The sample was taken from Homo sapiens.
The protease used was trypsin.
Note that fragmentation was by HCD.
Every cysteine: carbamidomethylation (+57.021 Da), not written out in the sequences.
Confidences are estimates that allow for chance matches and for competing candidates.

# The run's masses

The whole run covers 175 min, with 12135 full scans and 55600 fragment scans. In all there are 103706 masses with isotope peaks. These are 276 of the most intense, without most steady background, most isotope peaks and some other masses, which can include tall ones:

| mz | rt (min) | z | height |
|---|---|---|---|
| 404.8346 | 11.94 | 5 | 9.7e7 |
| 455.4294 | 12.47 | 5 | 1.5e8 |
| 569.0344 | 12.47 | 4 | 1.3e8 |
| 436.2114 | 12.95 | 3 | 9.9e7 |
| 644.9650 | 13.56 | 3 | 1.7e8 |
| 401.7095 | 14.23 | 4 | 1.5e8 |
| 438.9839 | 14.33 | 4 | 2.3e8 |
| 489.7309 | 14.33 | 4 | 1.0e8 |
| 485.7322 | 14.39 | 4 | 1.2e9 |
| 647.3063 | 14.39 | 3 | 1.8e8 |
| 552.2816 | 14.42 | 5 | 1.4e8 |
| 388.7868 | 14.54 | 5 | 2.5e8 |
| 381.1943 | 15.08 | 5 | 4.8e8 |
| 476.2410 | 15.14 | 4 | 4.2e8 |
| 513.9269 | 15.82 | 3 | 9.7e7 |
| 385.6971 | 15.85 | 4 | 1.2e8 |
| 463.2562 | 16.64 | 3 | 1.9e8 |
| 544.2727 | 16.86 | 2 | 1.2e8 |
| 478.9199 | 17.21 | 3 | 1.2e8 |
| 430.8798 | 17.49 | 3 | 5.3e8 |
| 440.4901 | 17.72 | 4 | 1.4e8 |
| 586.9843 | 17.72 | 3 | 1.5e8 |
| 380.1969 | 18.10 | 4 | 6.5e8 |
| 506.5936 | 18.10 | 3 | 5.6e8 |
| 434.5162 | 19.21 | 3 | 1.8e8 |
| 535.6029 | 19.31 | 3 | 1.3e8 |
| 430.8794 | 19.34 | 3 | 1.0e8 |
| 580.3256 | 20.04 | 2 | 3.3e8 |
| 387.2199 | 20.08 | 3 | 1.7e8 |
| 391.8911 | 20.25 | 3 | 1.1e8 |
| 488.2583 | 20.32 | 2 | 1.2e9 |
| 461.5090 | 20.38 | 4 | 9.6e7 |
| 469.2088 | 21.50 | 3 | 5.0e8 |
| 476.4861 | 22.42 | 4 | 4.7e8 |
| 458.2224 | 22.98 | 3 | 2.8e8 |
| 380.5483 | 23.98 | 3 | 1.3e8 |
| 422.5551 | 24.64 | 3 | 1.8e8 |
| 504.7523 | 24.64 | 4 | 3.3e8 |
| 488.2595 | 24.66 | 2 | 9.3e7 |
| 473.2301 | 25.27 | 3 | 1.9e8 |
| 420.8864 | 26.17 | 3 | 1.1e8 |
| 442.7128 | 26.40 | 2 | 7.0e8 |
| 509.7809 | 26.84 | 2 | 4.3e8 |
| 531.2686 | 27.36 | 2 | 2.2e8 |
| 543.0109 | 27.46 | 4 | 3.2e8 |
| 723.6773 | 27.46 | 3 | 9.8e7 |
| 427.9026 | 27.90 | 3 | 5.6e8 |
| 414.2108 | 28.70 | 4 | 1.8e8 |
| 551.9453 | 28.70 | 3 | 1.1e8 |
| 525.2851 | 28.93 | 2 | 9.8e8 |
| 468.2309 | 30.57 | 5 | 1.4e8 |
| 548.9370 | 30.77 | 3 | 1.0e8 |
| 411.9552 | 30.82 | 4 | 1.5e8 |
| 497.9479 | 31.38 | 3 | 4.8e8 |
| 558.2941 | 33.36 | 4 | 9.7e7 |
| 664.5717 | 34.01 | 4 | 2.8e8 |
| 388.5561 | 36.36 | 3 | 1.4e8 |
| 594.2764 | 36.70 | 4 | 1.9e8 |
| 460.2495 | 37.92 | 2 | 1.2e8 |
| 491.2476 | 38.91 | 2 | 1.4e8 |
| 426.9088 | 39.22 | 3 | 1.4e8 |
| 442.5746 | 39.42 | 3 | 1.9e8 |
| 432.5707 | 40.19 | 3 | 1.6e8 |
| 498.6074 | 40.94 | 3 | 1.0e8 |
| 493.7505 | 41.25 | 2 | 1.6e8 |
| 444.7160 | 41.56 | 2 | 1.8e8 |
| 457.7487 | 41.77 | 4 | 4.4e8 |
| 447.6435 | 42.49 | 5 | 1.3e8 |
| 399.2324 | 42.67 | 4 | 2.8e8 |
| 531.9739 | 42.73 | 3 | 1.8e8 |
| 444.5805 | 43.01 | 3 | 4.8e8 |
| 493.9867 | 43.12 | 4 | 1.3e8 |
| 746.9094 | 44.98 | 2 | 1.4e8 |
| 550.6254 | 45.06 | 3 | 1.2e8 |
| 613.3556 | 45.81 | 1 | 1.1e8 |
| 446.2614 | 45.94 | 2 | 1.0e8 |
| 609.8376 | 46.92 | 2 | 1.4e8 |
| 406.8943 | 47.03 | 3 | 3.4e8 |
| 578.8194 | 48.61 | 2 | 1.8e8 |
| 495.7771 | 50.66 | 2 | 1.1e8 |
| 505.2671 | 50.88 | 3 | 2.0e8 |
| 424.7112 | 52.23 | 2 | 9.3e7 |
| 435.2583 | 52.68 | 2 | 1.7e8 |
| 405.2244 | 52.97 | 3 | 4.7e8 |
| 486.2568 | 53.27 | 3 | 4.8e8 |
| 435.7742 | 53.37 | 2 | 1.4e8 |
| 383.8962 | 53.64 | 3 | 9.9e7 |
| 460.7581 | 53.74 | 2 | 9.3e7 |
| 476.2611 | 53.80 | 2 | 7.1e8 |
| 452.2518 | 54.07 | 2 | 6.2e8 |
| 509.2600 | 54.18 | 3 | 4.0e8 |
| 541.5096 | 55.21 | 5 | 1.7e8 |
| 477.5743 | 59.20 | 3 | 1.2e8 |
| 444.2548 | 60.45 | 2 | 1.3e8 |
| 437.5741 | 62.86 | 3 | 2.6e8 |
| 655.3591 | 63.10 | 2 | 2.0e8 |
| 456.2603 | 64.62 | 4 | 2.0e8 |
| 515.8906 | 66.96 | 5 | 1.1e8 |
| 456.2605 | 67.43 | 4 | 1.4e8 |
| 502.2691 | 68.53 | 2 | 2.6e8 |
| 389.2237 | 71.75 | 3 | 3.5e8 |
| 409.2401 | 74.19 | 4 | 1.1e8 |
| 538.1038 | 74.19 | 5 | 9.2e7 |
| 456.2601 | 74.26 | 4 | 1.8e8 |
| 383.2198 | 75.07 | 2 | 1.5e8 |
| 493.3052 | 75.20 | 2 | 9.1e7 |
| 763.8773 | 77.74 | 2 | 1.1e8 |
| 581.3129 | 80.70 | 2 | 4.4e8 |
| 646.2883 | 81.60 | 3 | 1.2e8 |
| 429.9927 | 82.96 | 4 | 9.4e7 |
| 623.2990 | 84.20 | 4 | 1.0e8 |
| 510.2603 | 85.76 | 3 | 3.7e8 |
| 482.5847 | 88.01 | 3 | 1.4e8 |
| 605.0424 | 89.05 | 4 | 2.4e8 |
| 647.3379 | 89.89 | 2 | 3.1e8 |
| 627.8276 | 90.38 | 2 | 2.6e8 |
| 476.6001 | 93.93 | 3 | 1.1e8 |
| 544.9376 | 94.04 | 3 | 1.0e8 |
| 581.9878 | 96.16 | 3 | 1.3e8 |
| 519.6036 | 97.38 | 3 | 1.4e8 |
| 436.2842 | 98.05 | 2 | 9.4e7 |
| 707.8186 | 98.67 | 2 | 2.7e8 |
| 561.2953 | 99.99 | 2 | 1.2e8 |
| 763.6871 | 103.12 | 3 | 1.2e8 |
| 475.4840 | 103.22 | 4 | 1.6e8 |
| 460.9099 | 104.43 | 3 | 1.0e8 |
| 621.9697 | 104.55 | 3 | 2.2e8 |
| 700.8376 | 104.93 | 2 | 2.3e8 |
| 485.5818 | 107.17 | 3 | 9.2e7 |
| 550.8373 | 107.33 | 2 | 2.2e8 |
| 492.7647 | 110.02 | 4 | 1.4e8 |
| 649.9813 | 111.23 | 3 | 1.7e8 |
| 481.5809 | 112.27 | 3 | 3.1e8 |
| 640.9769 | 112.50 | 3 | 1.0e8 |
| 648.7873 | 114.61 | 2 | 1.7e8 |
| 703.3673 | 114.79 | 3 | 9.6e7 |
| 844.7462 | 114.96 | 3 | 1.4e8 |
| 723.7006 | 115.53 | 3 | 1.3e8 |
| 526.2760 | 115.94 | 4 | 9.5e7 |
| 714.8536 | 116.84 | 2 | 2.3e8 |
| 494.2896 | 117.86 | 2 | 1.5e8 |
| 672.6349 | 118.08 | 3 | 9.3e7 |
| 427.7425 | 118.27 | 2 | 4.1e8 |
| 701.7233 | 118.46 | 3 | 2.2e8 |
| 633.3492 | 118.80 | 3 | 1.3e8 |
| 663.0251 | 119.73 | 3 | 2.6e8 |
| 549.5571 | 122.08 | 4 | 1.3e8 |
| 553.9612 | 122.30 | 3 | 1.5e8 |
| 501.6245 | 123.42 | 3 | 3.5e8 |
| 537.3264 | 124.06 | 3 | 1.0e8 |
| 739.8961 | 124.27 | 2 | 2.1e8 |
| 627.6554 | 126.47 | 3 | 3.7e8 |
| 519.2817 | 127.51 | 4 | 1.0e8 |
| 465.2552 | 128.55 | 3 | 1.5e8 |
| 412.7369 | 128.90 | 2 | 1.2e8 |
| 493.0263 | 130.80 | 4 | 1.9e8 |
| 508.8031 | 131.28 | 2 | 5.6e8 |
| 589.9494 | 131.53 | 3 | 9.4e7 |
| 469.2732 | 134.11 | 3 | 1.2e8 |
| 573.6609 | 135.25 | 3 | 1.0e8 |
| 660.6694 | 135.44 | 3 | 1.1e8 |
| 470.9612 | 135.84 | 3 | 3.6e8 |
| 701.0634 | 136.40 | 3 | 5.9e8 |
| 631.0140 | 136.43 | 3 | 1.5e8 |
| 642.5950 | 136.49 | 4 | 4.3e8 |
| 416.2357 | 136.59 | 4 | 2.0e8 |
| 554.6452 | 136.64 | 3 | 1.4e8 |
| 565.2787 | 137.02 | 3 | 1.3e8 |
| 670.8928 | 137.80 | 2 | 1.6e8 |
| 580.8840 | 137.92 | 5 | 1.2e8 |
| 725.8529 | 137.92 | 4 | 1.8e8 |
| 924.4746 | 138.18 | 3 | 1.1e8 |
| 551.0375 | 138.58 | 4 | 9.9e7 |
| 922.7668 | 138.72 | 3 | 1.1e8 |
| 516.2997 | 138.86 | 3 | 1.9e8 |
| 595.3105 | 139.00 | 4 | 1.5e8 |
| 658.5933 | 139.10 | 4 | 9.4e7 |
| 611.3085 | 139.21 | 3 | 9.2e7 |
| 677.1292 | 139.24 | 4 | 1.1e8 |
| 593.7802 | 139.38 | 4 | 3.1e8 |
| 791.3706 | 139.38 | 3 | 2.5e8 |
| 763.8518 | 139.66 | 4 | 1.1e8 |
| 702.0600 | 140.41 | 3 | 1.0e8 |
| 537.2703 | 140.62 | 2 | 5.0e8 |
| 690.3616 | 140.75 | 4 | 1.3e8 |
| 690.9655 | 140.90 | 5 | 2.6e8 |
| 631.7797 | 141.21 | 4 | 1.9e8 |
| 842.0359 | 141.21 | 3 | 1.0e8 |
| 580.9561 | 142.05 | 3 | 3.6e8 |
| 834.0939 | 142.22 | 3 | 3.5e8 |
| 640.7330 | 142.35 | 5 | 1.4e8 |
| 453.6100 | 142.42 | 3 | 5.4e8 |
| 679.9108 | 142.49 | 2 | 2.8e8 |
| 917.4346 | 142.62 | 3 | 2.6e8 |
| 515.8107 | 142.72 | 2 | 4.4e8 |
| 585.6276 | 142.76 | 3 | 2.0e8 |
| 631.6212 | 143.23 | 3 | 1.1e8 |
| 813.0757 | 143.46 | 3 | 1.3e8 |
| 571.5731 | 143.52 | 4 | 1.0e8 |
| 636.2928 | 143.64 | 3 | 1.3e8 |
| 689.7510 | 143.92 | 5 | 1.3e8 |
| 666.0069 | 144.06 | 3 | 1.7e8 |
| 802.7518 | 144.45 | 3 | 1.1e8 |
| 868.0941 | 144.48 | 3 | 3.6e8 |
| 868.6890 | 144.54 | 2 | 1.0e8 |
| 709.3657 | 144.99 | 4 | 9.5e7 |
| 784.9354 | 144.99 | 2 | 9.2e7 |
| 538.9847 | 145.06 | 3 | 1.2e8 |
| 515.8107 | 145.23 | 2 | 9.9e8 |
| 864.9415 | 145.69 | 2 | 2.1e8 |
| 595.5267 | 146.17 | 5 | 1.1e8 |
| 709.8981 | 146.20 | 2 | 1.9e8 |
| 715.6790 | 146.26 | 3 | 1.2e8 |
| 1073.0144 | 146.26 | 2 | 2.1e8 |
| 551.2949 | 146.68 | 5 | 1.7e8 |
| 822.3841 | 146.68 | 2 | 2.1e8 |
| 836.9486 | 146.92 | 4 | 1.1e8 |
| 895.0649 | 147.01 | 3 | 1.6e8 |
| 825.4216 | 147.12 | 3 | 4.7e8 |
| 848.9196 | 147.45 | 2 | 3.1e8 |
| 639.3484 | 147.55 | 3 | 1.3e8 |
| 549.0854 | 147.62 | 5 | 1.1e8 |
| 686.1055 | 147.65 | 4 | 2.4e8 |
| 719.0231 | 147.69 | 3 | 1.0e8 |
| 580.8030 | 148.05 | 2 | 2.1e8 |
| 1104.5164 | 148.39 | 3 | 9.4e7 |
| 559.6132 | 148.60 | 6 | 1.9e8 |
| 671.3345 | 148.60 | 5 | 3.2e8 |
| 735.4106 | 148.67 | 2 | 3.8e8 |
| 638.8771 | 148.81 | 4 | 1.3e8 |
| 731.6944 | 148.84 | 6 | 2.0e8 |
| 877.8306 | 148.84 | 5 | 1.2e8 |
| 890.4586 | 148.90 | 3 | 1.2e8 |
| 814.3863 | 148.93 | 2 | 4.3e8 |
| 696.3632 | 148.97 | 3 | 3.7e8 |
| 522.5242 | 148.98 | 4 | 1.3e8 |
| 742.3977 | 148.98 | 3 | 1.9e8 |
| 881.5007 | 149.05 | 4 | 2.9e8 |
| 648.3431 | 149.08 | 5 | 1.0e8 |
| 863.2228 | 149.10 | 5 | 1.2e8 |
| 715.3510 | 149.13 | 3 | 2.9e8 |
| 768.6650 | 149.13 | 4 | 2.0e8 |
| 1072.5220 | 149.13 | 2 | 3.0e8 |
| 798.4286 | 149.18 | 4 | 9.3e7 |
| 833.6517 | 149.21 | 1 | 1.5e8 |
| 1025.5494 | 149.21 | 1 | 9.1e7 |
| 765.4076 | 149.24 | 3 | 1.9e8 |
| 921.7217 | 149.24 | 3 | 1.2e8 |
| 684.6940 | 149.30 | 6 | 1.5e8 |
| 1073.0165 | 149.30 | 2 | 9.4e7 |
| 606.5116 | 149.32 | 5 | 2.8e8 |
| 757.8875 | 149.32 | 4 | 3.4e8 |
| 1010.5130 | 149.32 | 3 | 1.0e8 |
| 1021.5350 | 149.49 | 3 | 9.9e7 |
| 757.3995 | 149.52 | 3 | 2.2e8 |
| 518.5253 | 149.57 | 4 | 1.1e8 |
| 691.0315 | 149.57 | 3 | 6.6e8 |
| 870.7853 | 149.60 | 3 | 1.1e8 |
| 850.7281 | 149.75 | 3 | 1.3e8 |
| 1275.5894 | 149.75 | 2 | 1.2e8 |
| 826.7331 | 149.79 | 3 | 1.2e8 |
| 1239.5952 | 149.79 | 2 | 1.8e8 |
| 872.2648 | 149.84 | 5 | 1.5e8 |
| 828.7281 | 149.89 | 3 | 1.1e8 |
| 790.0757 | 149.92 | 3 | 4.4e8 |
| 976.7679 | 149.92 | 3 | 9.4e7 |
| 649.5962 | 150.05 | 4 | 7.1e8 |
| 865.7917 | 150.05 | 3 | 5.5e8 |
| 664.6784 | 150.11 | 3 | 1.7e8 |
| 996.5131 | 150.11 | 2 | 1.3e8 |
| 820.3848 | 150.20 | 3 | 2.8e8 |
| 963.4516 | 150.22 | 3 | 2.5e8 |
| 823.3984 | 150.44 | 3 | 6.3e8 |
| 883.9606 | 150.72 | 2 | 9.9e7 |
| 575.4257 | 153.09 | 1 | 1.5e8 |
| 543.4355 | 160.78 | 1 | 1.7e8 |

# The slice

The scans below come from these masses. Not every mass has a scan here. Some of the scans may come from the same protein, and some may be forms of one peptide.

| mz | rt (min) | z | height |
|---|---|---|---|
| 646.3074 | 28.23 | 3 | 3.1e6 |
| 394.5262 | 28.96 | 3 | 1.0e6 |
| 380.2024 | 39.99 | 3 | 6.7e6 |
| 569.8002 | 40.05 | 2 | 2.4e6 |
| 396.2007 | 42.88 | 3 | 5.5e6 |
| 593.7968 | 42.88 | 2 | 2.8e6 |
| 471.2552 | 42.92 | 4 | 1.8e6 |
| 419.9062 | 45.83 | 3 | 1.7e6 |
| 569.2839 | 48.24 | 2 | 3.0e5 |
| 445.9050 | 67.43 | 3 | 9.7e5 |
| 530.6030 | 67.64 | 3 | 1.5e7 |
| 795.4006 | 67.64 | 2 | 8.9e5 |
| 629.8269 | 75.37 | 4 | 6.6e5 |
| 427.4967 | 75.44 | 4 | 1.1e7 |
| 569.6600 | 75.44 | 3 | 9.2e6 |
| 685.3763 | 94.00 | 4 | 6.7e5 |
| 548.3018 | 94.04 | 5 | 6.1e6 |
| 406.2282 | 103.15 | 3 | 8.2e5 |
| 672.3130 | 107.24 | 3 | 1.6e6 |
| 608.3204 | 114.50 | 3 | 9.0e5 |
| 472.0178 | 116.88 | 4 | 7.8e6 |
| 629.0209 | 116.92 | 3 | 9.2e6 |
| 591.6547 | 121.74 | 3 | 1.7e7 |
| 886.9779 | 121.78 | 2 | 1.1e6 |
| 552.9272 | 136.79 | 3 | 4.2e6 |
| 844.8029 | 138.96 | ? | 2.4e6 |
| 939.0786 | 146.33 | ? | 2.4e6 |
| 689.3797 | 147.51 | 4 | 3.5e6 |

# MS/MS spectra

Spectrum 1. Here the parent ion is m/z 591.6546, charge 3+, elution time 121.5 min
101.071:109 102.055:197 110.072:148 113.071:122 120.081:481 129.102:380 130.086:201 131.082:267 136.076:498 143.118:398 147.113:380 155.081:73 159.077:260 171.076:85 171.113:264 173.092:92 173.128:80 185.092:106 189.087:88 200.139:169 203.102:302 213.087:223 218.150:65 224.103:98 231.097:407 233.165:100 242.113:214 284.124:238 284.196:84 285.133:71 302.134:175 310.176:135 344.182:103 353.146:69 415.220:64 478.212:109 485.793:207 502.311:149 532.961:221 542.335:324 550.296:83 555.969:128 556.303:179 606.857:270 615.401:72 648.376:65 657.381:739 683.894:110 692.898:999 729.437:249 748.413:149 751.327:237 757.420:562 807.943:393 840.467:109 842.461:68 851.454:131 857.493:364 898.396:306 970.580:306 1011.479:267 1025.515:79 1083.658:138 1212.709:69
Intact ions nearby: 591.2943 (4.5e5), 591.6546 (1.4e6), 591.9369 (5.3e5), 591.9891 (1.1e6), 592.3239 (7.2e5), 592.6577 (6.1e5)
Rank 1: ASTEATELLQNIRQAK [0.99]
Source protein: Citron Rho-interacting kinase (CIT, O14578)
Labelled peaks:
mz,ion
101.07,immonium Q
102.06,immonium E
129.10,y1-18
130.09,y1-17
131.08,a2
147.11,y1
155.08,internal AT-18
159.08,b2
171.08,internal ST-18
173.09,internal AT
189.09,internal ST
200.14,y2-18
203.10,internal TE-28
213.09,internal TE-18
218.15,y2
231.10,internal TE
242.11,b3-18
284.12,internal TEA-18
302.13,internal TEA
344.18,internal TEL
415.22,internal ATEL
485.79,y8(2+)
502.31,y4
542.34,y9(2+)
606.86,y10(2+)
648.38,y11-18(2+)
657.38,y11(2+)
683.89,y12-18(2+)
692.90,y12(2+)
729.44,y6
748.41,y13-18(2+)
757.42,y13(2+)
807.94,y14(2+)
840.47,y7-17
842.46,y15-18(2+)
851.45,y15(2+)
857.49,y7
970.58,y8
1083.66,y9
1212.71,y10

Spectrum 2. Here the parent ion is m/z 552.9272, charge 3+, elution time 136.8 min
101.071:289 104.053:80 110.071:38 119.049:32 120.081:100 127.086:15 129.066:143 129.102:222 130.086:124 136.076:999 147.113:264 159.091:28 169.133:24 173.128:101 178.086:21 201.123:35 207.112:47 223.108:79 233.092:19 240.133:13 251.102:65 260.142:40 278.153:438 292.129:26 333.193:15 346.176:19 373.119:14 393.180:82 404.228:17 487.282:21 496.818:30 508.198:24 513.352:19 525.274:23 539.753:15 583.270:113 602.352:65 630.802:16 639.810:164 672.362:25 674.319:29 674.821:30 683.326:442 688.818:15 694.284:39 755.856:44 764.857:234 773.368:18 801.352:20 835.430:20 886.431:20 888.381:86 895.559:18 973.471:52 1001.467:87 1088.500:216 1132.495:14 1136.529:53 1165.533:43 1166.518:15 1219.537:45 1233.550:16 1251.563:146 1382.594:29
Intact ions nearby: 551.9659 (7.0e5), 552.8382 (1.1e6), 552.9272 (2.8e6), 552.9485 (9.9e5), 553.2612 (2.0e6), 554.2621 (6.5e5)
Rank 1: GAYSLSIRDWDDMK [0.99]
Source protein: Tyrosine-protein kinase Fyn (FYN, P06241)
Labelled peaks:
mz,ion
101.07,a2
104.05,immonium M
129.07,b2
129.10,y1-18
130.09,y1-17
136.08,immonium Y
147.11,y1
159.09,immonium W
173.13,internal SL-28
201.12,internal SL
223.11,internal YS-28
233.09,internal YS-18
251.10,internal YS
260.14,y2-18
278.15,y2
292.13,b3
393.18,y3
539.75,y8(2+)
583.27,y9(2+)
630.80,y10-18(2+)
639.81,y10(2+)
674.32,y11-18(2+)
674.82,y11-18(2+) isotope
683.33,y11(2+)
694.28,y5
755.86,y12-18(2+)
764.86,y12(2+)
1165.53,y9

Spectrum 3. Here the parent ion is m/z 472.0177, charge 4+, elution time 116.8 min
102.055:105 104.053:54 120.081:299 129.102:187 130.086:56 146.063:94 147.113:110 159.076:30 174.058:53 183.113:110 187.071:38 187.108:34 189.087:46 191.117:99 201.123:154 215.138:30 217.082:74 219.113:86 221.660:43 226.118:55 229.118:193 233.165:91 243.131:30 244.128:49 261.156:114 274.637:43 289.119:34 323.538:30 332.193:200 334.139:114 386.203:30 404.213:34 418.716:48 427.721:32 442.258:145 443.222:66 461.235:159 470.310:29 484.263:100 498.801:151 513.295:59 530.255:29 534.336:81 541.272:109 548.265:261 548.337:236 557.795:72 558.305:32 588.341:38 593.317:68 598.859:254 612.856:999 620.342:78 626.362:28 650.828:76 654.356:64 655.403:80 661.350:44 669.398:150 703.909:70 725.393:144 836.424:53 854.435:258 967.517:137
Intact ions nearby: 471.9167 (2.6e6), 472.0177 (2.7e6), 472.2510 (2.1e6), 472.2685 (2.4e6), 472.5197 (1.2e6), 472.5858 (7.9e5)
Rank 1: IRSLEQRIVELSEANK [0.99]
Source protein: Citron Rho-interacting kinase (CIT, O14578)
Labelled peaks:
mz,ion
102.06,immonium E
129.10,y1-18
130.09,y1-17
147.11,y1
183.11,internal SL-18
189.09,internal SE-28
201.12,internal SL
217.08,internal SE
229.12,internal VE
244.13,y2-17
261.16,y2
274.64,y5(2+)
332.19,y3
442.26,b7(2+)
443.22,y4-18
461.24,y4
470.31,b4
498.80,b8(2+)
530.26,y5-18
548.27,y5
548.34,b9(2+)
612.86,b10(2+)
661.35,y6
669.40,b11(2+)
703.91,b12-18(2+)

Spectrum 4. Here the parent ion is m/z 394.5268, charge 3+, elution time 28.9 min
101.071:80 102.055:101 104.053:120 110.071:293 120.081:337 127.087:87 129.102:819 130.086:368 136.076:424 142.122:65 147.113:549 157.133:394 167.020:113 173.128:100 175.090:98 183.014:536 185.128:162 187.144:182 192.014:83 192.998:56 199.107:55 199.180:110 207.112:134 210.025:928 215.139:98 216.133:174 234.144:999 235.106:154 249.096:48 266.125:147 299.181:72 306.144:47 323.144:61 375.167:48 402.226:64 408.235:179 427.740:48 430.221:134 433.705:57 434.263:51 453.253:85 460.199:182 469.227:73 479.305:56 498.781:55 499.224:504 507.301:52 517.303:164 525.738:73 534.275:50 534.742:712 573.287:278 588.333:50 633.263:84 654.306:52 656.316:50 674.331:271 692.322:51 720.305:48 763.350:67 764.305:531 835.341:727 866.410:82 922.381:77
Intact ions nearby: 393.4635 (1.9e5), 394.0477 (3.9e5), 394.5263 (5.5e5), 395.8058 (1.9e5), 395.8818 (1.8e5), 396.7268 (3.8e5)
Rank 1: LAMTREMN[+0.9840]SK [0.95]
Source protein: Protein kinase C and casein kinase substrate in neurons protein 1 (PACSIN1, Q9BY11)
Labelled peaks:
mz,ion
102.06,immonium E
104.05,immonium M
129.10,y1-18
130.09,y1-17
147.11,y1
157.13,a2
175.09,y3(2+)
185.13,b2
216.13,y2-18
234.14,y2
433.71,y7(2+)
499.22,y8(2+)
525.74,y9-18(2+)
534.74,y9(2+)
866.41,y7

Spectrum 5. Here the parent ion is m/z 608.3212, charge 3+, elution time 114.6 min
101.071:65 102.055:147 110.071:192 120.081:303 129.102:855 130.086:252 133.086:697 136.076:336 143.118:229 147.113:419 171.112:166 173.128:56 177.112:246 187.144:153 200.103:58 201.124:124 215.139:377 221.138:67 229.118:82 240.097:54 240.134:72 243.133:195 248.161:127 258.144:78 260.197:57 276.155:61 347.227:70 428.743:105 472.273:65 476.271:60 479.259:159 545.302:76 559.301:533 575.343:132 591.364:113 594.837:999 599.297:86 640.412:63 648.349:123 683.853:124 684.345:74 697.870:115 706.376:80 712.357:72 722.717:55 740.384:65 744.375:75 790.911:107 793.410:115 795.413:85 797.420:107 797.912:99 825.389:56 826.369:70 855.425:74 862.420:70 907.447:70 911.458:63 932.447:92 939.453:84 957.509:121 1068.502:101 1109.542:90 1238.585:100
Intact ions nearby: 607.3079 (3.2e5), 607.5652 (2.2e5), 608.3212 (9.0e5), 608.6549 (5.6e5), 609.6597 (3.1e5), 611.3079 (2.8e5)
Rank 1: IETLKETTNSMVESIK [0.99]
Source protein: Oxysterol-binding protein-related protein 9 (OSBPL9, Q96SU4)
Labelled peaks:
mz,ion
102.06,immonium E
129.10,y1-18
130.09,y1-17
147.11,y1
215.14,a2
243.13,b2
260.20,y2
347.23,y3
472.27,internal ETLK
476.27,y4
559.30,b10(2+)
575.34,y5
683.85,y12(2+)
706.38,y6
740.38,y13(2+)
790.91,y14(2+)
793.41,y7
855.43,y15(2+)
907.45,y8
1109.54,y10
1238.59,y11

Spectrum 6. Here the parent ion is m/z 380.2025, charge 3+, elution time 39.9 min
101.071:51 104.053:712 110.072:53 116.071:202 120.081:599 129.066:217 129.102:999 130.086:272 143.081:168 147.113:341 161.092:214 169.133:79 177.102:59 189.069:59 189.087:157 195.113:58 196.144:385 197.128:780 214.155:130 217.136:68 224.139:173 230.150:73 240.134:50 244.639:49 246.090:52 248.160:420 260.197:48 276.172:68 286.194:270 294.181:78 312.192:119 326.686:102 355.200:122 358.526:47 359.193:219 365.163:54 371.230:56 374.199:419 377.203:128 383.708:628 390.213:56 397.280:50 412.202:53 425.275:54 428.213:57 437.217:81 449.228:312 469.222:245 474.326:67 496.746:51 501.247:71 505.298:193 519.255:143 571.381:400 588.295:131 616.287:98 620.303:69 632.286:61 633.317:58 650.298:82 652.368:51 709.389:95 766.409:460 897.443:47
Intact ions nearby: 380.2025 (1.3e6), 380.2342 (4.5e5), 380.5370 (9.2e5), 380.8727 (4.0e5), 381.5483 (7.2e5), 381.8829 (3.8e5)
Rank 1: QIMGGFKETK [0.99]
Source protein: Protein kinase C and casein kinase substrate in neurons protein 1 (PACSIN1, Q9BY11)
Labelled peaks:
mz,ion
101.07,a1
104.05,immonium M
116.07,y2-17(2+)
120.08,immonium F
129.10,y1-18
130.09,y1-17
147.11,y1
189.07,internal MG
214.16,a2
224.14,b2-18
230.15,y2-18
244.64,y4-17(2+)
246.09,internal MGG
248.16,y2
276.17,internal FK
326.69,y5(2+)
355.20,y6(2+)
359.19,y3-18
374.20,precursor-18(3+)
377.20,y3
383.71,y7(2+)
390.21,internal GGFK
412.20,b4-18
437.22,b8-18(2+)
449.23,y8(2+)
469.22,b5-18
496.75,b9(2+)
505.30,y4
616.29,b6-18
652.37,y5
709.39,y6
766.41,y7
897.44,y8

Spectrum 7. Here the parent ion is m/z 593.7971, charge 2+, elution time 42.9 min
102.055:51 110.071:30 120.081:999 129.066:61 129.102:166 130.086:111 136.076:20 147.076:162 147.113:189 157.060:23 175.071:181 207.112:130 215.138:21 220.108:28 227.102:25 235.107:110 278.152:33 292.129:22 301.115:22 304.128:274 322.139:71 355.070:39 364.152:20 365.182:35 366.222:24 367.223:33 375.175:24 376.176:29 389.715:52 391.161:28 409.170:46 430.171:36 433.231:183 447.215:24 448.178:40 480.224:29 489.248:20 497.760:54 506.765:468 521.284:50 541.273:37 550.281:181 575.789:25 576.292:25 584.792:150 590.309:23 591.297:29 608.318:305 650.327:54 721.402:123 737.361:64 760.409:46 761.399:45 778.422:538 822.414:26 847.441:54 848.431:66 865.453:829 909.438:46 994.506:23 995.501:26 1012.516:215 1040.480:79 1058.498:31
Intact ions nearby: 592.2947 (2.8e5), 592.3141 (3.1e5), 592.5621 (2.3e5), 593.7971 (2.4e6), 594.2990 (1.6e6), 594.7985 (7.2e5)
Rank 1: SSFSGISRSMK [0.99]
Source protein: Protein FAM131B (FAM131B, Q86XD5)
Labelled peaks:
mz,ion
120.08,immonium F
129.10,y1-18
130.09,y1-17
147.08,a2
147.11,y1
157.06,b2-18
175.07,b2
207.11,internal SF-28
235.11,internal SF
278.15,y2
292.13,internal FSG
304.13,b3-18
322.14,b3
365.18,y3
389.72,y7(2+)
391.16,b4-18
409.17,b4
433.23,y8(2+)
448.18,b5-18
497.76,y9-18(2+)
506.77,y9(2+)
521.28,y4
541.27,y10-18(2+)
550.28,y10(2+)
584.79,precursor-18(2+)
590.31,y5-18
608.32,y5
721.40,y6
760.41,y7-18
761.40,y7-17
778.42,y7
822.41,b8
847.44,y8-18
848.43,y8-17
865.45,y8
909.44,b9
994.51,y9-18
995.50,y9-17
1012.52,y9
1040.48,b10

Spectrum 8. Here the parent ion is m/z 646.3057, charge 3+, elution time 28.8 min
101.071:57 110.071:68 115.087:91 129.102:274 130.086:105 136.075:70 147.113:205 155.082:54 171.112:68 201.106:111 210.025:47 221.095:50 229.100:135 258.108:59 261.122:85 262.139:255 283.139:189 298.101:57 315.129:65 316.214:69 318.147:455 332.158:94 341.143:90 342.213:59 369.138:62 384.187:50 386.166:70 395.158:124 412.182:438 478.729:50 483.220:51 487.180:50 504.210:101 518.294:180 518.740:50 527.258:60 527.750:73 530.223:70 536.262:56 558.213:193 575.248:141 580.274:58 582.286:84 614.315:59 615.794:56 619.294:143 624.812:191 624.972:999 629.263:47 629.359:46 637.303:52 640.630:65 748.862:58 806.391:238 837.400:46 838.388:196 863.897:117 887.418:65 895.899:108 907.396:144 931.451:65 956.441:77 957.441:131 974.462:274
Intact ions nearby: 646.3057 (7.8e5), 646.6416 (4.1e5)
Rank 1: RSLEQARM[+15.9949]EVSQEDDK [0.60]
Source protein: Citron Rho-interacting kinase (CIT, O14578), if the peptide is right
Labelled peaks:
mz,ion
101.07,immonium Q
129.10,y1-18
130.09,y1-17
147.11,y1
262.14,y2
624.97,precursor-64(3+)
640.63,precursor-17(3+)
838.39,b14(2+)
895.90,b15(2+)

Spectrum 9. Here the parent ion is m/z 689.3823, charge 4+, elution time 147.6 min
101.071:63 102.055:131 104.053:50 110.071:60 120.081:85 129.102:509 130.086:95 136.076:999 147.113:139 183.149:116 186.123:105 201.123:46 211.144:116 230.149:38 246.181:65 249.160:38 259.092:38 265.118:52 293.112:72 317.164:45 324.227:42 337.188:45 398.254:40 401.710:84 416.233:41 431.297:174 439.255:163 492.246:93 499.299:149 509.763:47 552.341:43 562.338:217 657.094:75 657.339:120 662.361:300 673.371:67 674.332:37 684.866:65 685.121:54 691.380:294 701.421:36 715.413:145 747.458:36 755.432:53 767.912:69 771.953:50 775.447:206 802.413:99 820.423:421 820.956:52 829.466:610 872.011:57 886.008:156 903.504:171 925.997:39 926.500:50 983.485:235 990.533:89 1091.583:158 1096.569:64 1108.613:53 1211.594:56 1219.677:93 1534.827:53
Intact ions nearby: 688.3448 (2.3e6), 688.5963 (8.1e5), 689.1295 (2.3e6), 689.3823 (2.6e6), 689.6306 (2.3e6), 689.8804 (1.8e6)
Rank 1: RIQTYLQSTKPIIDLYEEMGKVK isolated at M+1 [0.90]
Source protein: UMP-CMP kinase (CMPK1, P30085)
Labelled peaks:
mz,ion
101.07,immonium Q
102.06,immonium E
104.05,immonium M
129.10,y1-18
130.09,y1-17
136.08,immonium Y
147.11,y1
183.15,internal PI-28
186.12,internal GK
211.14,internal PI
230.15,internal TK
246.18,y2
259.09,internal EE
265.12,internal TY
293.11,internal YE
317.16,internal MGK
324.23,internal PII
337.19,y6-18(2+)
398.25,b3
401.71,y7-18(2+)
416.23,internal MGKV
431.30,y4
439.26,internal PIID
492.25,y8(2+)
499.30,b4
552.34,internal PIIDL
562.34,y5
662.36,b5
673.37,y6-18
684.87,precursor-17(4+)
685.12,precursor-17(4+) isotope
691.38,y6
715.41,b12(2+)
767.91,y13(2+)
771.95,b13(2+)
775.45,b6
802.41,y7-18
820.42,y7
820.96,b14-17(2+)
829.47,b14(2+)
886.01,b15(2+)
903.50,b7
926.00,y16(2+)
926.50,y16(2+) isotope
983.49,y8
990.53,b8
1091.58,b9
1096.57,y9
1211.59,y10
1219.68,b10
1534.83,y13

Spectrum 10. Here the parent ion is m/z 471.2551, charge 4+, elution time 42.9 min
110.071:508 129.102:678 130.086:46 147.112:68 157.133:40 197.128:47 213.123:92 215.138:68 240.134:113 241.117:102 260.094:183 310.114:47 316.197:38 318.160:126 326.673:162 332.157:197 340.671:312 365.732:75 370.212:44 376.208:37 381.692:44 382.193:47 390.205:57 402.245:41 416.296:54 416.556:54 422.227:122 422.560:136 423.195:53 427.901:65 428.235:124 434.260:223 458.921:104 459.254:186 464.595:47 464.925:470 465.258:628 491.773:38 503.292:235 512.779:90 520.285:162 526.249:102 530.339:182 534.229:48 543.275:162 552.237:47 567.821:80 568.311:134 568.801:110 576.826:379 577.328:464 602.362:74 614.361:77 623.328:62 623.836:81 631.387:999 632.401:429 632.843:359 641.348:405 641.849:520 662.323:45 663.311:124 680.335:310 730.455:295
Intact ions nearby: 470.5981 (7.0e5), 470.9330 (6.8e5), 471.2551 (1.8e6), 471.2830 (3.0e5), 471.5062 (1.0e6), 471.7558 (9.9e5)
Rank 1: HREAQVSAQHLEVHLK [0.50]
Source protein: Citron Rho-interacting kinase (CIT, O14578), if the peptide is right
Labelled peaks:
mz,ion
110.07,immonium H
129.10,y1-18
130.09,y1-17
147.11,y1
382.19,b10(3+)

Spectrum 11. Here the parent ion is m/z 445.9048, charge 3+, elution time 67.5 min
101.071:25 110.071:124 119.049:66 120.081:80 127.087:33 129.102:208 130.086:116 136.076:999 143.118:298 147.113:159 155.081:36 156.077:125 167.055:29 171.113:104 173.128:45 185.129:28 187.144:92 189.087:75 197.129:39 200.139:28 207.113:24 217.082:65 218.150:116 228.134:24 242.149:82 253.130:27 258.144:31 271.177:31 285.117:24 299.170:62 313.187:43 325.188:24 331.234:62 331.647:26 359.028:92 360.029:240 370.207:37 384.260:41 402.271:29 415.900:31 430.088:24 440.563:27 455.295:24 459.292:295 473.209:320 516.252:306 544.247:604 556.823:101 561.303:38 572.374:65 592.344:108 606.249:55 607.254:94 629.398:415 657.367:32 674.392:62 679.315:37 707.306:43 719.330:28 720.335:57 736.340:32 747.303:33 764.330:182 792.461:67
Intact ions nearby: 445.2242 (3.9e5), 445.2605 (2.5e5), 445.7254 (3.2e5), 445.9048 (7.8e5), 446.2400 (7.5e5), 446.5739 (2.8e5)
Rank 1: RNSN[+0.9840]AYGIGALAK [0.50]; alternatively RN[+0.9840]SNAYGIGALAK [0.45]
Source protein: Protein FAM131B (FAM131B, Q86XD5)
Labelled peaks for the leading candidate:
mz,ion
129.10,y1-18
130.09,y1-17
136.08,immonium Y
143.12,internal GI-28
147.11,y1
171.11,internal GI
185.13,internal AL
200.14,y2-18
218.15,y2
228.13,internal GIG
242.15,internal IGA
299.17,internal GIGA
313.19,internal GALA
331.23,y3
384.26,y4-18
402.27,y4
459.29,y5
473.21,b4
516.25,a5
544.25,b5
572.37,y6
629.40,y7
679.32,a6
707.31,b6
736.34,a7
747.30,b7-17
764.33,b7
792.46,y8

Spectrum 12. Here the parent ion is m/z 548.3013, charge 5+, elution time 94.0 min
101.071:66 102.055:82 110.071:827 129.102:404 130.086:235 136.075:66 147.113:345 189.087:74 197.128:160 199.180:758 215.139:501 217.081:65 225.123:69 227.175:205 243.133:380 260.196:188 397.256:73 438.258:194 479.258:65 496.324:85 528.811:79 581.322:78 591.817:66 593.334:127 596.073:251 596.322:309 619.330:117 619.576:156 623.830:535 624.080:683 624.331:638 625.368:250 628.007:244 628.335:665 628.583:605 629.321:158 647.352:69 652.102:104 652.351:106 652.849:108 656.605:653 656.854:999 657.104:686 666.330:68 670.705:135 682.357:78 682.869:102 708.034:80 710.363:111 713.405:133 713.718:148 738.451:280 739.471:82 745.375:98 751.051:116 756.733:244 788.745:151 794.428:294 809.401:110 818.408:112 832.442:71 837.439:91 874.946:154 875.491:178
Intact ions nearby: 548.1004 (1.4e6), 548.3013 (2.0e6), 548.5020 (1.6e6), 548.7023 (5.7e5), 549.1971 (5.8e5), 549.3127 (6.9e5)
Rank 1: ILELEEKHREAQVSAQHLEVHLK isolated at M+1 [0.95]
Source protein: a variant or close relative of Citron Rho-interacting kinase (CIT, O14578)
Labelled peaks:
mz,ion
101.07,immonium Q
102.06,immonium E
110.07,immonium H
129.10,y1-18
130.09,y1-17
147.11,y1
199.18,a2
227.18,b2
260.20,y2
397.26,y3
438.26,y7(2+)
479.26,internal HLEV
496.32,y4
581.32,y10(2+)
625.37,y5
628.01,y16(3+)
670.71,y17(3+)
713.72,y18(3+)
738.45,y6
756.73,y19(3+)
794.43,y20(3+)
837.44,y21(3+)

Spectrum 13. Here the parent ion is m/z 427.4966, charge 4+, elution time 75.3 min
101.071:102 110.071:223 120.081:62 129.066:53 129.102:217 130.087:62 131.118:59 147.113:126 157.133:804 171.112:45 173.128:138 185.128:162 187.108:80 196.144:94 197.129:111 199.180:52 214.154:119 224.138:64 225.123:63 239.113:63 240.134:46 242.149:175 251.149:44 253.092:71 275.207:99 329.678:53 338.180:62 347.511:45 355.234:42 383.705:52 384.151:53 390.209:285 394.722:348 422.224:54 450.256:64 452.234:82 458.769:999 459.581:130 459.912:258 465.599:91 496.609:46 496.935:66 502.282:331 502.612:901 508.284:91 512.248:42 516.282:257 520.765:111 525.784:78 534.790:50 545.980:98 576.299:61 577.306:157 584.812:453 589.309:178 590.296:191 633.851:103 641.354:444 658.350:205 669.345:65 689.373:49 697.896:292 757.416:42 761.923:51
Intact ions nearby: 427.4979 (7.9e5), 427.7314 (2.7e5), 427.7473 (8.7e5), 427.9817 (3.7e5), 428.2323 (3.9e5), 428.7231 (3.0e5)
Rank 1: ALQLLHDIREQSRK [0.99]
Source protein: Citron Rho-interacting kinase (CIT, O14578)
Labelled peaks:
mz,ion
101.07,immonium Q
110.07,immonium H
129.10,y1-18
130.09,y1-17
147.11,y1
157.13,a2
185.13,b2
214.15,internal LQ-28
242.15,internal LQ
251.15,internal LH
253.09,internal HD
355.23,internal LQL
390.21,y9(3+)
450.26,y7-17(2+)
458.77,y7(2+)
465.60,y11(3+)
508.28,y12(3+)
516.28,y8(2+)
545.98,y13(3+)
576.30,y9-17(2+)
584.81,y9(2+)
641.35,y10(2+)
697.90,y11(2+)
761.92,y12(2+)

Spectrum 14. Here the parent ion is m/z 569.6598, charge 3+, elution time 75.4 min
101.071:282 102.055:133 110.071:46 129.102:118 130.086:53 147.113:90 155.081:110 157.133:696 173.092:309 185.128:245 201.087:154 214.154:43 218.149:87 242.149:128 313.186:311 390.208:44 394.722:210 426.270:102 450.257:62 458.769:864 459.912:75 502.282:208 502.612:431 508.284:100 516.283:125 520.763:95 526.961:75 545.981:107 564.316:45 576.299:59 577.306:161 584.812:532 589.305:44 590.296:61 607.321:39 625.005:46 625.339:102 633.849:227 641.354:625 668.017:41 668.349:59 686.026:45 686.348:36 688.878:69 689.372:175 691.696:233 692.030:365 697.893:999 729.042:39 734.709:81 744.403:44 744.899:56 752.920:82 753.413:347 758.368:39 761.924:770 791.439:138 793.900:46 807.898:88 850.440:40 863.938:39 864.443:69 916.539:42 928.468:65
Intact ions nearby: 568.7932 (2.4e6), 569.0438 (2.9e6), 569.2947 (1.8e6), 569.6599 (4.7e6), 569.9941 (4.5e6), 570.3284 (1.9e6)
Same neutral mass as scan 13, in a different charge state and at about the same time. Shared peaks include scan 13's y7(2+), y8(2+), y9(2+), y10(2+), y11(2+), y12(2+), y12(3+) and y13(3+).
Rank 1: ALQLLHDIREQSRK [0.99]
Source protein: Citron Rho-interacting kinase (CIT, O14578)
Labelled peaks:
mz,ion
101.07,immonium Q
102.06,immonium E
110.07,immonium H
129.10,y1-18
130.09,y1-17
147.11,y1
157.13,a2
185.13,b2
214.15,internal LQ-28
242.15,internal LQ
313.19,b3
426.27,b4
450.26,y7-17(2+)
458.77,y7(2+)
508.28,y12(3+)
516.28,y8(2+)
545.98,y13(3+)
576.30,y9-17(2+)
584.81,y9(2+)
641.35,y10(2+)
697.89,y11(2+)
752.92,y12-18(2+)
753.41,y12-17(2+)
761.92,y12(2+)
791.44,b7
916.54,y7

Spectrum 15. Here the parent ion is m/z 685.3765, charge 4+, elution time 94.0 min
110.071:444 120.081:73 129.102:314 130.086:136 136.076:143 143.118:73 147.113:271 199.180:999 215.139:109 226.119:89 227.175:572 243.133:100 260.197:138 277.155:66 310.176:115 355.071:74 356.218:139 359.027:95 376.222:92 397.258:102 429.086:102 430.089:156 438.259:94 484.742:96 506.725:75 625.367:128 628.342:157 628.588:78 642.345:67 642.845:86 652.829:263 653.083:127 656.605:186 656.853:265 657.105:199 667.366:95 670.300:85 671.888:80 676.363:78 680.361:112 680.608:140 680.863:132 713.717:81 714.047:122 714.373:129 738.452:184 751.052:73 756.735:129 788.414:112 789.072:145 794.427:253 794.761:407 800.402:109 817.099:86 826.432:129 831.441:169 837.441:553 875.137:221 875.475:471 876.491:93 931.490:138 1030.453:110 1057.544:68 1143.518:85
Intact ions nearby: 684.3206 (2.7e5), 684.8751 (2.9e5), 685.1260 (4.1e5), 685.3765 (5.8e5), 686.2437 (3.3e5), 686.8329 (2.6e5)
Rank 1: ILELEEKHREAQVSAQHLEVHLK isolated at M+2 [0.99]
Source protein: a variant or close relative of Citron Rho-interacting kinase (CIT, O14578)
Labelled peaks:
mz,ion
110.07,immonium H
129.10,y1-18
130.09,y1-17
147.11,y1
199.18,a2
215.14,internal LE-28
227.18,b2
243.13,internal LE
260.20,y2
356.22,b3
397.26,y3
438.26,y7(2+)
625.37,y5
656.61,y22(4+)
656.85,y22(4+) isotope
657.11,y22(4+) 2nd isotope
713.72,y18(3+)
714.05,y18(3+) isotope
738.45,y6
756.74,y19(3+)
794.43,y20(3+)
794.76,y20(3+) isotope
826.43,b21(3+)
837.44,y21(3+)
875.14,y22(3+)
875.48,y22(3+) isotope
931.49,b16(2+)

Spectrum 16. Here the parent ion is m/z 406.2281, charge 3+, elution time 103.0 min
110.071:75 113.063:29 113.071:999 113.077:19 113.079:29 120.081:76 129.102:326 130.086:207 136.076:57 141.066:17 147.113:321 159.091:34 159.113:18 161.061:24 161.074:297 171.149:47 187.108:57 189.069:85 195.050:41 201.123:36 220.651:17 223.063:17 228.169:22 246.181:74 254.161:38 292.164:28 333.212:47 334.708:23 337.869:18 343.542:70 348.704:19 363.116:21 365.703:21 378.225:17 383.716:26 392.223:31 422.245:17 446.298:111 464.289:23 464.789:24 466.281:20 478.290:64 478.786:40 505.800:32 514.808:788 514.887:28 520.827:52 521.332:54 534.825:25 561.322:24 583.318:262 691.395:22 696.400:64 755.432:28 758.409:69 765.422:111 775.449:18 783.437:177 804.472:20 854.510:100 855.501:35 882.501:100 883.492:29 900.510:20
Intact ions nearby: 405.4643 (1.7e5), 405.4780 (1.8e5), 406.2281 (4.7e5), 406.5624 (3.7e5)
Rank 1: GMPRLTDLSVK [0.99]
Source protein: Tyrosine-protein kinase Fyn (FYN, P06241)
Labelled peaks:
mz,ion
129.10,y1-18
130.09,y1-17
147.11,y1
161.07,a2
189.07,b2
228.17,y2-18
246.18,y2
333.21,y3
343.54,y9(3+)
446.30,y4
466.28,y8(2+)
505.80,y9-18(2+)
514.81,y9(2+)
561.32,y5
583.32,internal PRLTD
696.40,internal PRLTDL
775.45,y7

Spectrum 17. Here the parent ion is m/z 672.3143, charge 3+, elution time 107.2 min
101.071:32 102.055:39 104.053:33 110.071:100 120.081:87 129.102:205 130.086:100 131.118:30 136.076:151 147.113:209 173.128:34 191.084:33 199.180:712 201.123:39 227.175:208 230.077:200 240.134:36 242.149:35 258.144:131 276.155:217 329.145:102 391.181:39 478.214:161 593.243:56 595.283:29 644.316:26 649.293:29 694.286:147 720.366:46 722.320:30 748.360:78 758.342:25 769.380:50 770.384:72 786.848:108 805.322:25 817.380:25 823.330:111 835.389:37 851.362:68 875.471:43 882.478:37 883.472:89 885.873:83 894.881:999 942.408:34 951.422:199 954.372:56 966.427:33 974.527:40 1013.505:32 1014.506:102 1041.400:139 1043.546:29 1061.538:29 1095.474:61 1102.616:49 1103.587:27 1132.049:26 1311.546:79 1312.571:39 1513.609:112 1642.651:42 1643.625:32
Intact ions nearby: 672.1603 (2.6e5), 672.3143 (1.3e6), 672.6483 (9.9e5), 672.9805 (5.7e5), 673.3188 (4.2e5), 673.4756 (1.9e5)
Rank 1: LLSEERFVSMETDSDEK [0.99]
Source protein: Brefeldin A-inhibited guanine nucleotide-exchange protein 3 (ARFGEF3, Q5TH69)
Labelled peaks:
mz,ion
102.06,immonium E
104.05,immonium M
120.08,immonium F
129.10,y1-18
130.09,y1-17
147.11,y1
173.13,internal LS-28
199.18,a2
201.12,internal LS
227.18,b2
258.14,y2-18
276.16,y2
391.18,y3
478.21,y4
593.24,y5
694.29,y6
722.32,y12(2+)
786.85,y13(2+)
805.32,y7-18
823.33,y7
851.36,y14(2+)
875.47,b7
885.87,y15-18(2+)
894.88,y15(2+)
942.41,y16-18(2+)
951.42,y16(2+)
954.37,y8
974.53,b8
1041.40,y9
1043.55,b9-18

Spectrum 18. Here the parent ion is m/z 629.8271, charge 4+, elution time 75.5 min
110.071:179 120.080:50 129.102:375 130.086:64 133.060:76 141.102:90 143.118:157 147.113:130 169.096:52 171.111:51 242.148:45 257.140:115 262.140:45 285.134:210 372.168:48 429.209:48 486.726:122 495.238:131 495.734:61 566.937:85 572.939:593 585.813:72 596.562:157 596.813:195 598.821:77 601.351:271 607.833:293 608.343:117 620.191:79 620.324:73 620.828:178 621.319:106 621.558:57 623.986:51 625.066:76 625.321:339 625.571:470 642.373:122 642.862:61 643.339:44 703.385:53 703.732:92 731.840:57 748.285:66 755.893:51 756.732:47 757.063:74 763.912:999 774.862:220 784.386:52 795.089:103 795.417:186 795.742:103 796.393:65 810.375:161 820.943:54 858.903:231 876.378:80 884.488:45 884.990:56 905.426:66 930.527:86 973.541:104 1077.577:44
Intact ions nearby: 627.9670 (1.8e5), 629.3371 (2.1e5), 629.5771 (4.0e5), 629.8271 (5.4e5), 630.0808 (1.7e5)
Rank 1: unknown

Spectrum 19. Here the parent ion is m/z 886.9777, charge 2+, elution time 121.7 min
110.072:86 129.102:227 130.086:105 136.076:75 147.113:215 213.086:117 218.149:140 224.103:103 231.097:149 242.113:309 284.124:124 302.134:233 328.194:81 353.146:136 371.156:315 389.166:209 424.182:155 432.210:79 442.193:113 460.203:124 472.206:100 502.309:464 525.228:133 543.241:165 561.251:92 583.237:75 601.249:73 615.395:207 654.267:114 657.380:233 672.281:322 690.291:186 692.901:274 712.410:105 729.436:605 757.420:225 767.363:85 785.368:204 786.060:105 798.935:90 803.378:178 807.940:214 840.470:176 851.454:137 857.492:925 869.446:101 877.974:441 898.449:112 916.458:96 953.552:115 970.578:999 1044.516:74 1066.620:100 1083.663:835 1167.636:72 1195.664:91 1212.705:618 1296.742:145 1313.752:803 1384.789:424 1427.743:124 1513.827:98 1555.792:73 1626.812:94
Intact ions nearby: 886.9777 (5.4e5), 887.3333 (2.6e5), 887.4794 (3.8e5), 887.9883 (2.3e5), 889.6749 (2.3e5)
Same neutral mass as scan 1, in a different charge state and at about the same time. Recurring here: that scan's y8, y9, y10, y11(2+), y12(2+), y13(2+), y14(2+) and y15(2+).
Rank 1: ASTEATELLQNIRQAK [0.99]
Source protein: Citron Rho-interacting kinase (CIT, O14578)
Labelled peaks:
mz,ion
129.10,y1-18
130.09,y1-17
147.11,y1
213.09,internal TE-18
218.15,y2
231.10,internal TE
242.11,b3-18
284.12,internal TEA-18
302.13,internal TEA
371.16,b4-18
389.17,b4
432.21,a5
442.19,b5-18
460.20,b5
502.31,y4
543.24,b6-18
561.25,b6
615.40,y5
657.38,y11(2+)
672.28,b7-18
690.29,b7
692.90,y12(2+)
712.41,y6-17
729.44,y6
757.42,y13(2+)
785.37,b8-18
798.94,y14-18(2+)
803.38,b8
807.94,y14(2+)
840.47,y7-17
851.45,y15(2+)
857.49,y7
877.97,precursor-18(2+)
898.45,b9-18
916.46,b9
953.55,y8-17
970.58,y8
1044.52,b10
1083.66,y9
1212.71,y10
1313.75,y11
1384.79,y12
1427.74,b13
1513.83,y13
1555.79,b14

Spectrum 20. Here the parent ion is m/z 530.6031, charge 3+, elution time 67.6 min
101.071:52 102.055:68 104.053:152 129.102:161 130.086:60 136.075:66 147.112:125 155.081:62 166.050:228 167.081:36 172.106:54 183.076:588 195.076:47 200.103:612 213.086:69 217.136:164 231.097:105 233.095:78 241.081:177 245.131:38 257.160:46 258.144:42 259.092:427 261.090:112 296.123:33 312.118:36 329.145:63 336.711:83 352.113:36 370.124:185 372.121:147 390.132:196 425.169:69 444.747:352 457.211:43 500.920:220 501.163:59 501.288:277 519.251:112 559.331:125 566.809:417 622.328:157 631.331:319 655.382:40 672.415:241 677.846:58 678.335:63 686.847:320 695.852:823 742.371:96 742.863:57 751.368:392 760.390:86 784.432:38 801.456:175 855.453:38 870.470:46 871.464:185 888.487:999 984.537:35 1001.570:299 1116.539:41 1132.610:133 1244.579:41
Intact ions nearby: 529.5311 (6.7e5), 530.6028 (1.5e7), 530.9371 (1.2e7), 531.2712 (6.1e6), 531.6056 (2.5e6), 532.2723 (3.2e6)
Rank 1: AQEEMISELRQQK [0.99]
Source protein: Citron Rho-interacting kinase (CIT, O14578)
Labelled peaks:
mz,ion
101.07,immonium Q
102.06,immonium E
104.05,immonium M
129.10,y1-18
130.09,y1-17
147.11,y1
172.11,a2
183.08,b2-17
200.10,b2
217.14,internal MI-28
231.10,internal EE-28
233.10,internal EM-28
241.08,internal EE-18
245.13,internal MI
257.16,y2-18
258.14,y2-17
259.09,internal EE
261.09,internal EM
312.12,b3-17
329.15,b3
336.71,y5(2+)
372.12,internal EEM-18
390.13,internal EEM
444.75,y7(2+)
501.29,y8(2+)
559.33,y4
566.81,y9(2+)
622.33,y10-18(2+)
631.33,y10(2+)
655.38,y5-17
672.42,y5
686.85,y11-18(2+)
695.85,y11(2+)
751.37,y12-17(2+)
784.43,y6-17
801.46,y6
870.47,y7-18
871.46,y7-17
888.49,y7
984.54,y8-17
1001.57,y8
1132.61,y9

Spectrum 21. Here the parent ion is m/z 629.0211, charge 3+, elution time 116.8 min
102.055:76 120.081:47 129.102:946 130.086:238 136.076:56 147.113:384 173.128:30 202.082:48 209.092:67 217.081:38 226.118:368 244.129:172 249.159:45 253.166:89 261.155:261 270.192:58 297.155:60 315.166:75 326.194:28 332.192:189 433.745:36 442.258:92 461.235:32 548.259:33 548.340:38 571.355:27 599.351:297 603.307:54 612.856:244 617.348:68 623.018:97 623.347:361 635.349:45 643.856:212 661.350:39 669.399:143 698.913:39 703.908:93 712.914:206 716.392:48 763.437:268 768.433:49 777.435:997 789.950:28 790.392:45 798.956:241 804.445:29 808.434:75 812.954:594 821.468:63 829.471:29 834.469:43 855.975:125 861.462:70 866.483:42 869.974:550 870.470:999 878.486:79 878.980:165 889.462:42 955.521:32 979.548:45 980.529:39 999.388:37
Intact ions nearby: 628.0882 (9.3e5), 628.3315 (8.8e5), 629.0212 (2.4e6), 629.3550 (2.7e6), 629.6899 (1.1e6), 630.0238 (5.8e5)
The same neutral mass as scan 3, at another charge and at about the same time. Recurring here: scan 3's b9(2+), b10(2+), b11(2+), y1, y2, y3, y4 and y6.
Rank 1: IRSLEQRIVELSEANK [0.99]
Source protein: Citron Rho-interacting kinase (CIT, O14578)
Labelled peaks:
mz,ion
102.06,immonium E
129.10,y1-18
130.09,y1-17
147.11,y1
217.08,internal SE
244.13,y2-17
253.17,b2-17
261.16,y2
270.19,b2
315.17,y3-17
332.19,y3
433.75,b7-17(2+)
442.26,b7(2+)
461.24,y4
548.34,b9(2+)
571.36,a5
599.35,b5
612.86,b10(2+)
623.02,precursor-18(3+)
623.35,precursor-17(3+)
635.35,y11-17(2+)
643.86,y11(2+)
661.35,y6
669.40,b11(2+)
703.91,b12-18(2+)
712.91,b12(2+)
768.43,b13-18(2+)
777.44,b13(2+)
790.39,y7
804.45,b14-17(2+)
808.43,y14(2+)
812.95,b14(2+)
861.46,b15-17(2+)
866.48,b7-17
869.97,b15(2+)
870.47,b15(2+) isotope
889.46,y8

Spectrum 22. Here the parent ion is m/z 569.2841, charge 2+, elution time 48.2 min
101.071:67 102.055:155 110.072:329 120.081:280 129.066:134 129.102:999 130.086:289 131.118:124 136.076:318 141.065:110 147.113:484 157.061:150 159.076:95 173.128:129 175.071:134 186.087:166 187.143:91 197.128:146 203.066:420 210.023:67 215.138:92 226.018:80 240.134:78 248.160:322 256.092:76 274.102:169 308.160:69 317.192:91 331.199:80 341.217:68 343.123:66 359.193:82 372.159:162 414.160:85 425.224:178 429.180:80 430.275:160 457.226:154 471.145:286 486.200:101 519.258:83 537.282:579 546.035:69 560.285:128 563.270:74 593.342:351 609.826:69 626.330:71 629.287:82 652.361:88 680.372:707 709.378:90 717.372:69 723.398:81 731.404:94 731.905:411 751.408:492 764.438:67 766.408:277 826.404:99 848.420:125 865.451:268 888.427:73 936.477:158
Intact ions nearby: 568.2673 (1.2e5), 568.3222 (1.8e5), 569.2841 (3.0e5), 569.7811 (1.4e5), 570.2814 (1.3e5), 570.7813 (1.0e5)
Compared with scan 6, the neutral mass is about 1.03 Da lighter. Shared peaks include scan 6's y1, y2, y5 and y7.
Rank 1: [-17.0265]-QIM[+15.9949]GGFKETK [0.99]
Source protein: Protein kinase C and casein kinase substrate in neurons protein 1 (PACSIN1, Q9BY11)
Labelled peaks:
mz,ion
101.07,immonium Q
102.06,immonium E
120.08,immonium F
129.10,y1-18
130.09,y1-17
147.11,y1
197.13,a2
248.16,y2
308.16,b3-64
359.19,y3-18
372.16,b3
425.22,y8-64(2+)
429.18,b4
457.23,y8(2+)
486.20,b5
537.28,precursor-64(2+)
560.29,precursor-18(2+)
652.36,y5
766.41,y7
826.40,b8-64

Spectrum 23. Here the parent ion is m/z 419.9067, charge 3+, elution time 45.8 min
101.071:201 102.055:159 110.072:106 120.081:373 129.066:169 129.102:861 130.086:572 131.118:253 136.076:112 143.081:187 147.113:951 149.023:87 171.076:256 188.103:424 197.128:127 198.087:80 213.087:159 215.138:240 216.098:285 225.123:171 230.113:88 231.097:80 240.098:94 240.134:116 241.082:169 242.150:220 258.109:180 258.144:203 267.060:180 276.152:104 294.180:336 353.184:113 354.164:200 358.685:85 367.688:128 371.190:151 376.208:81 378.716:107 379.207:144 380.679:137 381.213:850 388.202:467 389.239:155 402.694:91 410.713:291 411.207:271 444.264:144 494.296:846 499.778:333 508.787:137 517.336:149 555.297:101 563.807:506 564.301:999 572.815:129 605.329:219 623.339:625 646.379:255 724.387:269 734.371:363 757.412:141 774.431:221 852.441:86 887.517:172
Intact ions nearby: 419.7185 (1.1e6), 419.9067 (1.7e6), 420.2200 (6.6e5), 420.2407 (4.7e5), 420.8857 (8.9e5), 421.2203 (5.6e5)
Rank 1: IQELQEKLEK [0.99]
Source protein: Citron Rho-interacting kinase (CIT, O14578)
Labelled peaks:
mz,ion
101.07,immonium Q
102.06,immonium E
129.10,y1-18
130.09,y1-17
147.11,y1
225.12,b2-17
242.15,b2
258.14,y2-18
276.15,y2
353.18,b3-18
354.16,b3-17
371.19,b3
378.72,y6-18(2+)
379.21,y6-17(2+)
389.24,y3
444.26,y7(2+)
499.78,y8-18(2+)
508.79,y8(2+)
517.34,y4
563.81,y9-18(2+)
564.30,y9-17(2+)
572.82,y9(2+)
646.38,y5
757.41,y6-17
774.43,y6
852.44,b7-17
887.52,y7

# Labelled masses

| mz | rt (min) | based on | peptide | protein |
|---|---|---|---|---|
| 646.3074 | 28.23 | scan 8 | RSLEQARM[+15.9949]EVSQEDDK (uncertain) | CIT, if the peptide is right |
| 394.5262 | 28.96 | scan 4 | LAMTREMN[+0.9840]SK | PACSIN1 |
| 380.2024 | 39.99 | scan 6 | QIMGGFKETK | PACSIN1 |
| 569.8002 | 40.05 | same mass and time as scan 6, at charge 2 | QIMGGFKETK | PACSIN1 |
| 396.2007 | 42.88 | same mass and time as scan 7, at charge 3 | SSFSGISRSMK | FAM131B |
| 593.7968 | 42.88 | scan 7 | SSFSGISRSMK | FAM131B |
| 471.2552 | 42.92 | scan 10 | HREAQVSAQHLEVHLK (only a guess) | CIT, if the peptide is right |
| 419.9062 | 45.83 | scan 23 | IQELQEKLEK | CIT |
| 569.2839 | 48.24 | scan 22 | [-17.0265]-QIM[+15.9949]GGFKETK | PACSIN1 |
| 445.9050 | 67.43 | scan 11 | RNSN[+0.9840]AYGIGALAK (site uncertain) | FAM131B |
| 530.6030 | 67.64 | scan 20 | AQEEMISELRQQK | CIT |
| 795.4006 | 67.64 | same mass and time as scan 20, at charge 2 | AQEEMISELRQQK | CIT |
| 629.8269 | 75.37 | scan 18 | unassigned | - |
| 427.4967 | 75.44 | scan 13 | ALQLLHDIREQSRK | CIT |
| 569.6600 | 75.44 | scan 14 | ALQLLHDIREQSRK | CIT |
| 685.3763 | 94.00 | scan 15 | ILELEEKHREAQVSAQHLEVHLK isolated at M+2 | a variant or close relative of CIT |
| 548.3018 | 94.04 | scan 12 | ILELEEKHREAQVSAQHLEVHLK isolated at M+1 | a variant or close relative of CIT |
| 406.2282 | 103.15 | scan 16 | GMPRLTDLSVK | FYN |
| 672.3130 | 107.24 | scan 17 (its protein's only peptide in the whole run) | LLSEERFVSMETDSDEK | ARFGEF3 (rests on one peptide) |
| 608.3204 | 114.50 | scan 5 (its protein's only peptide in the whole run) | IETLKETTNSMVESIK | OSBPL9 (rests on one peptide) |
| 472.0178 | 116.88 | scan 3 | IRSLEQRIVELSEANK | CIT |
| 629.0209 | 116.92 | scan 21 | IRSLEQRIVELSEANK | CIT |
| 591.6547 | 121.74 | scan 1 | ASTEATELLQNIRQAK | CIT |
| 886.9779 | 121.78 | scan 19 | ASTEATELLQNIRQAK | CIT |
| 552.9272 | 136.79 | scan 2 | GAYSLSIRDWDDMK | FYN |
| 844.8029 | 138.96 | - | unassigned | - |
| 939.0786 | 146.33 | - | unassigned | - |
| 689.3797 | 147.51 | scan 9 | RIQTYLQSTKPIIDLYEEMGKVK isolated at M+1 | CMPK1 |

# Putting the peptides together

- Scans 1, 3, 12, 13, 14, 15, 19, 20, 21 and 23: 6 peptides of Citron Rho-interacting kinase (CIT, O14578) or of its close relatives. Scans 8 and 10 may belong here too.
- Scans 2 and 16: 2 peptides of Tyrosine-protein kinase Fyn (FYN, P06241). These scans cover residues 183-196 and 249-259 of its 537 residues.
- Scans 4, 6 and 22: 2 peptides of Protein kinase C and casein kinase substrate in neurons protein 1 (PACSIN1, Q9BY11). These scans cover residues 124-133 and 169-178 of its 444 residues.
- Scans 7 and 11: 2 peptides of Protein FAM131B (FAM131B, Q86XD5). These scans cover residues 45-68 of its 332 residues.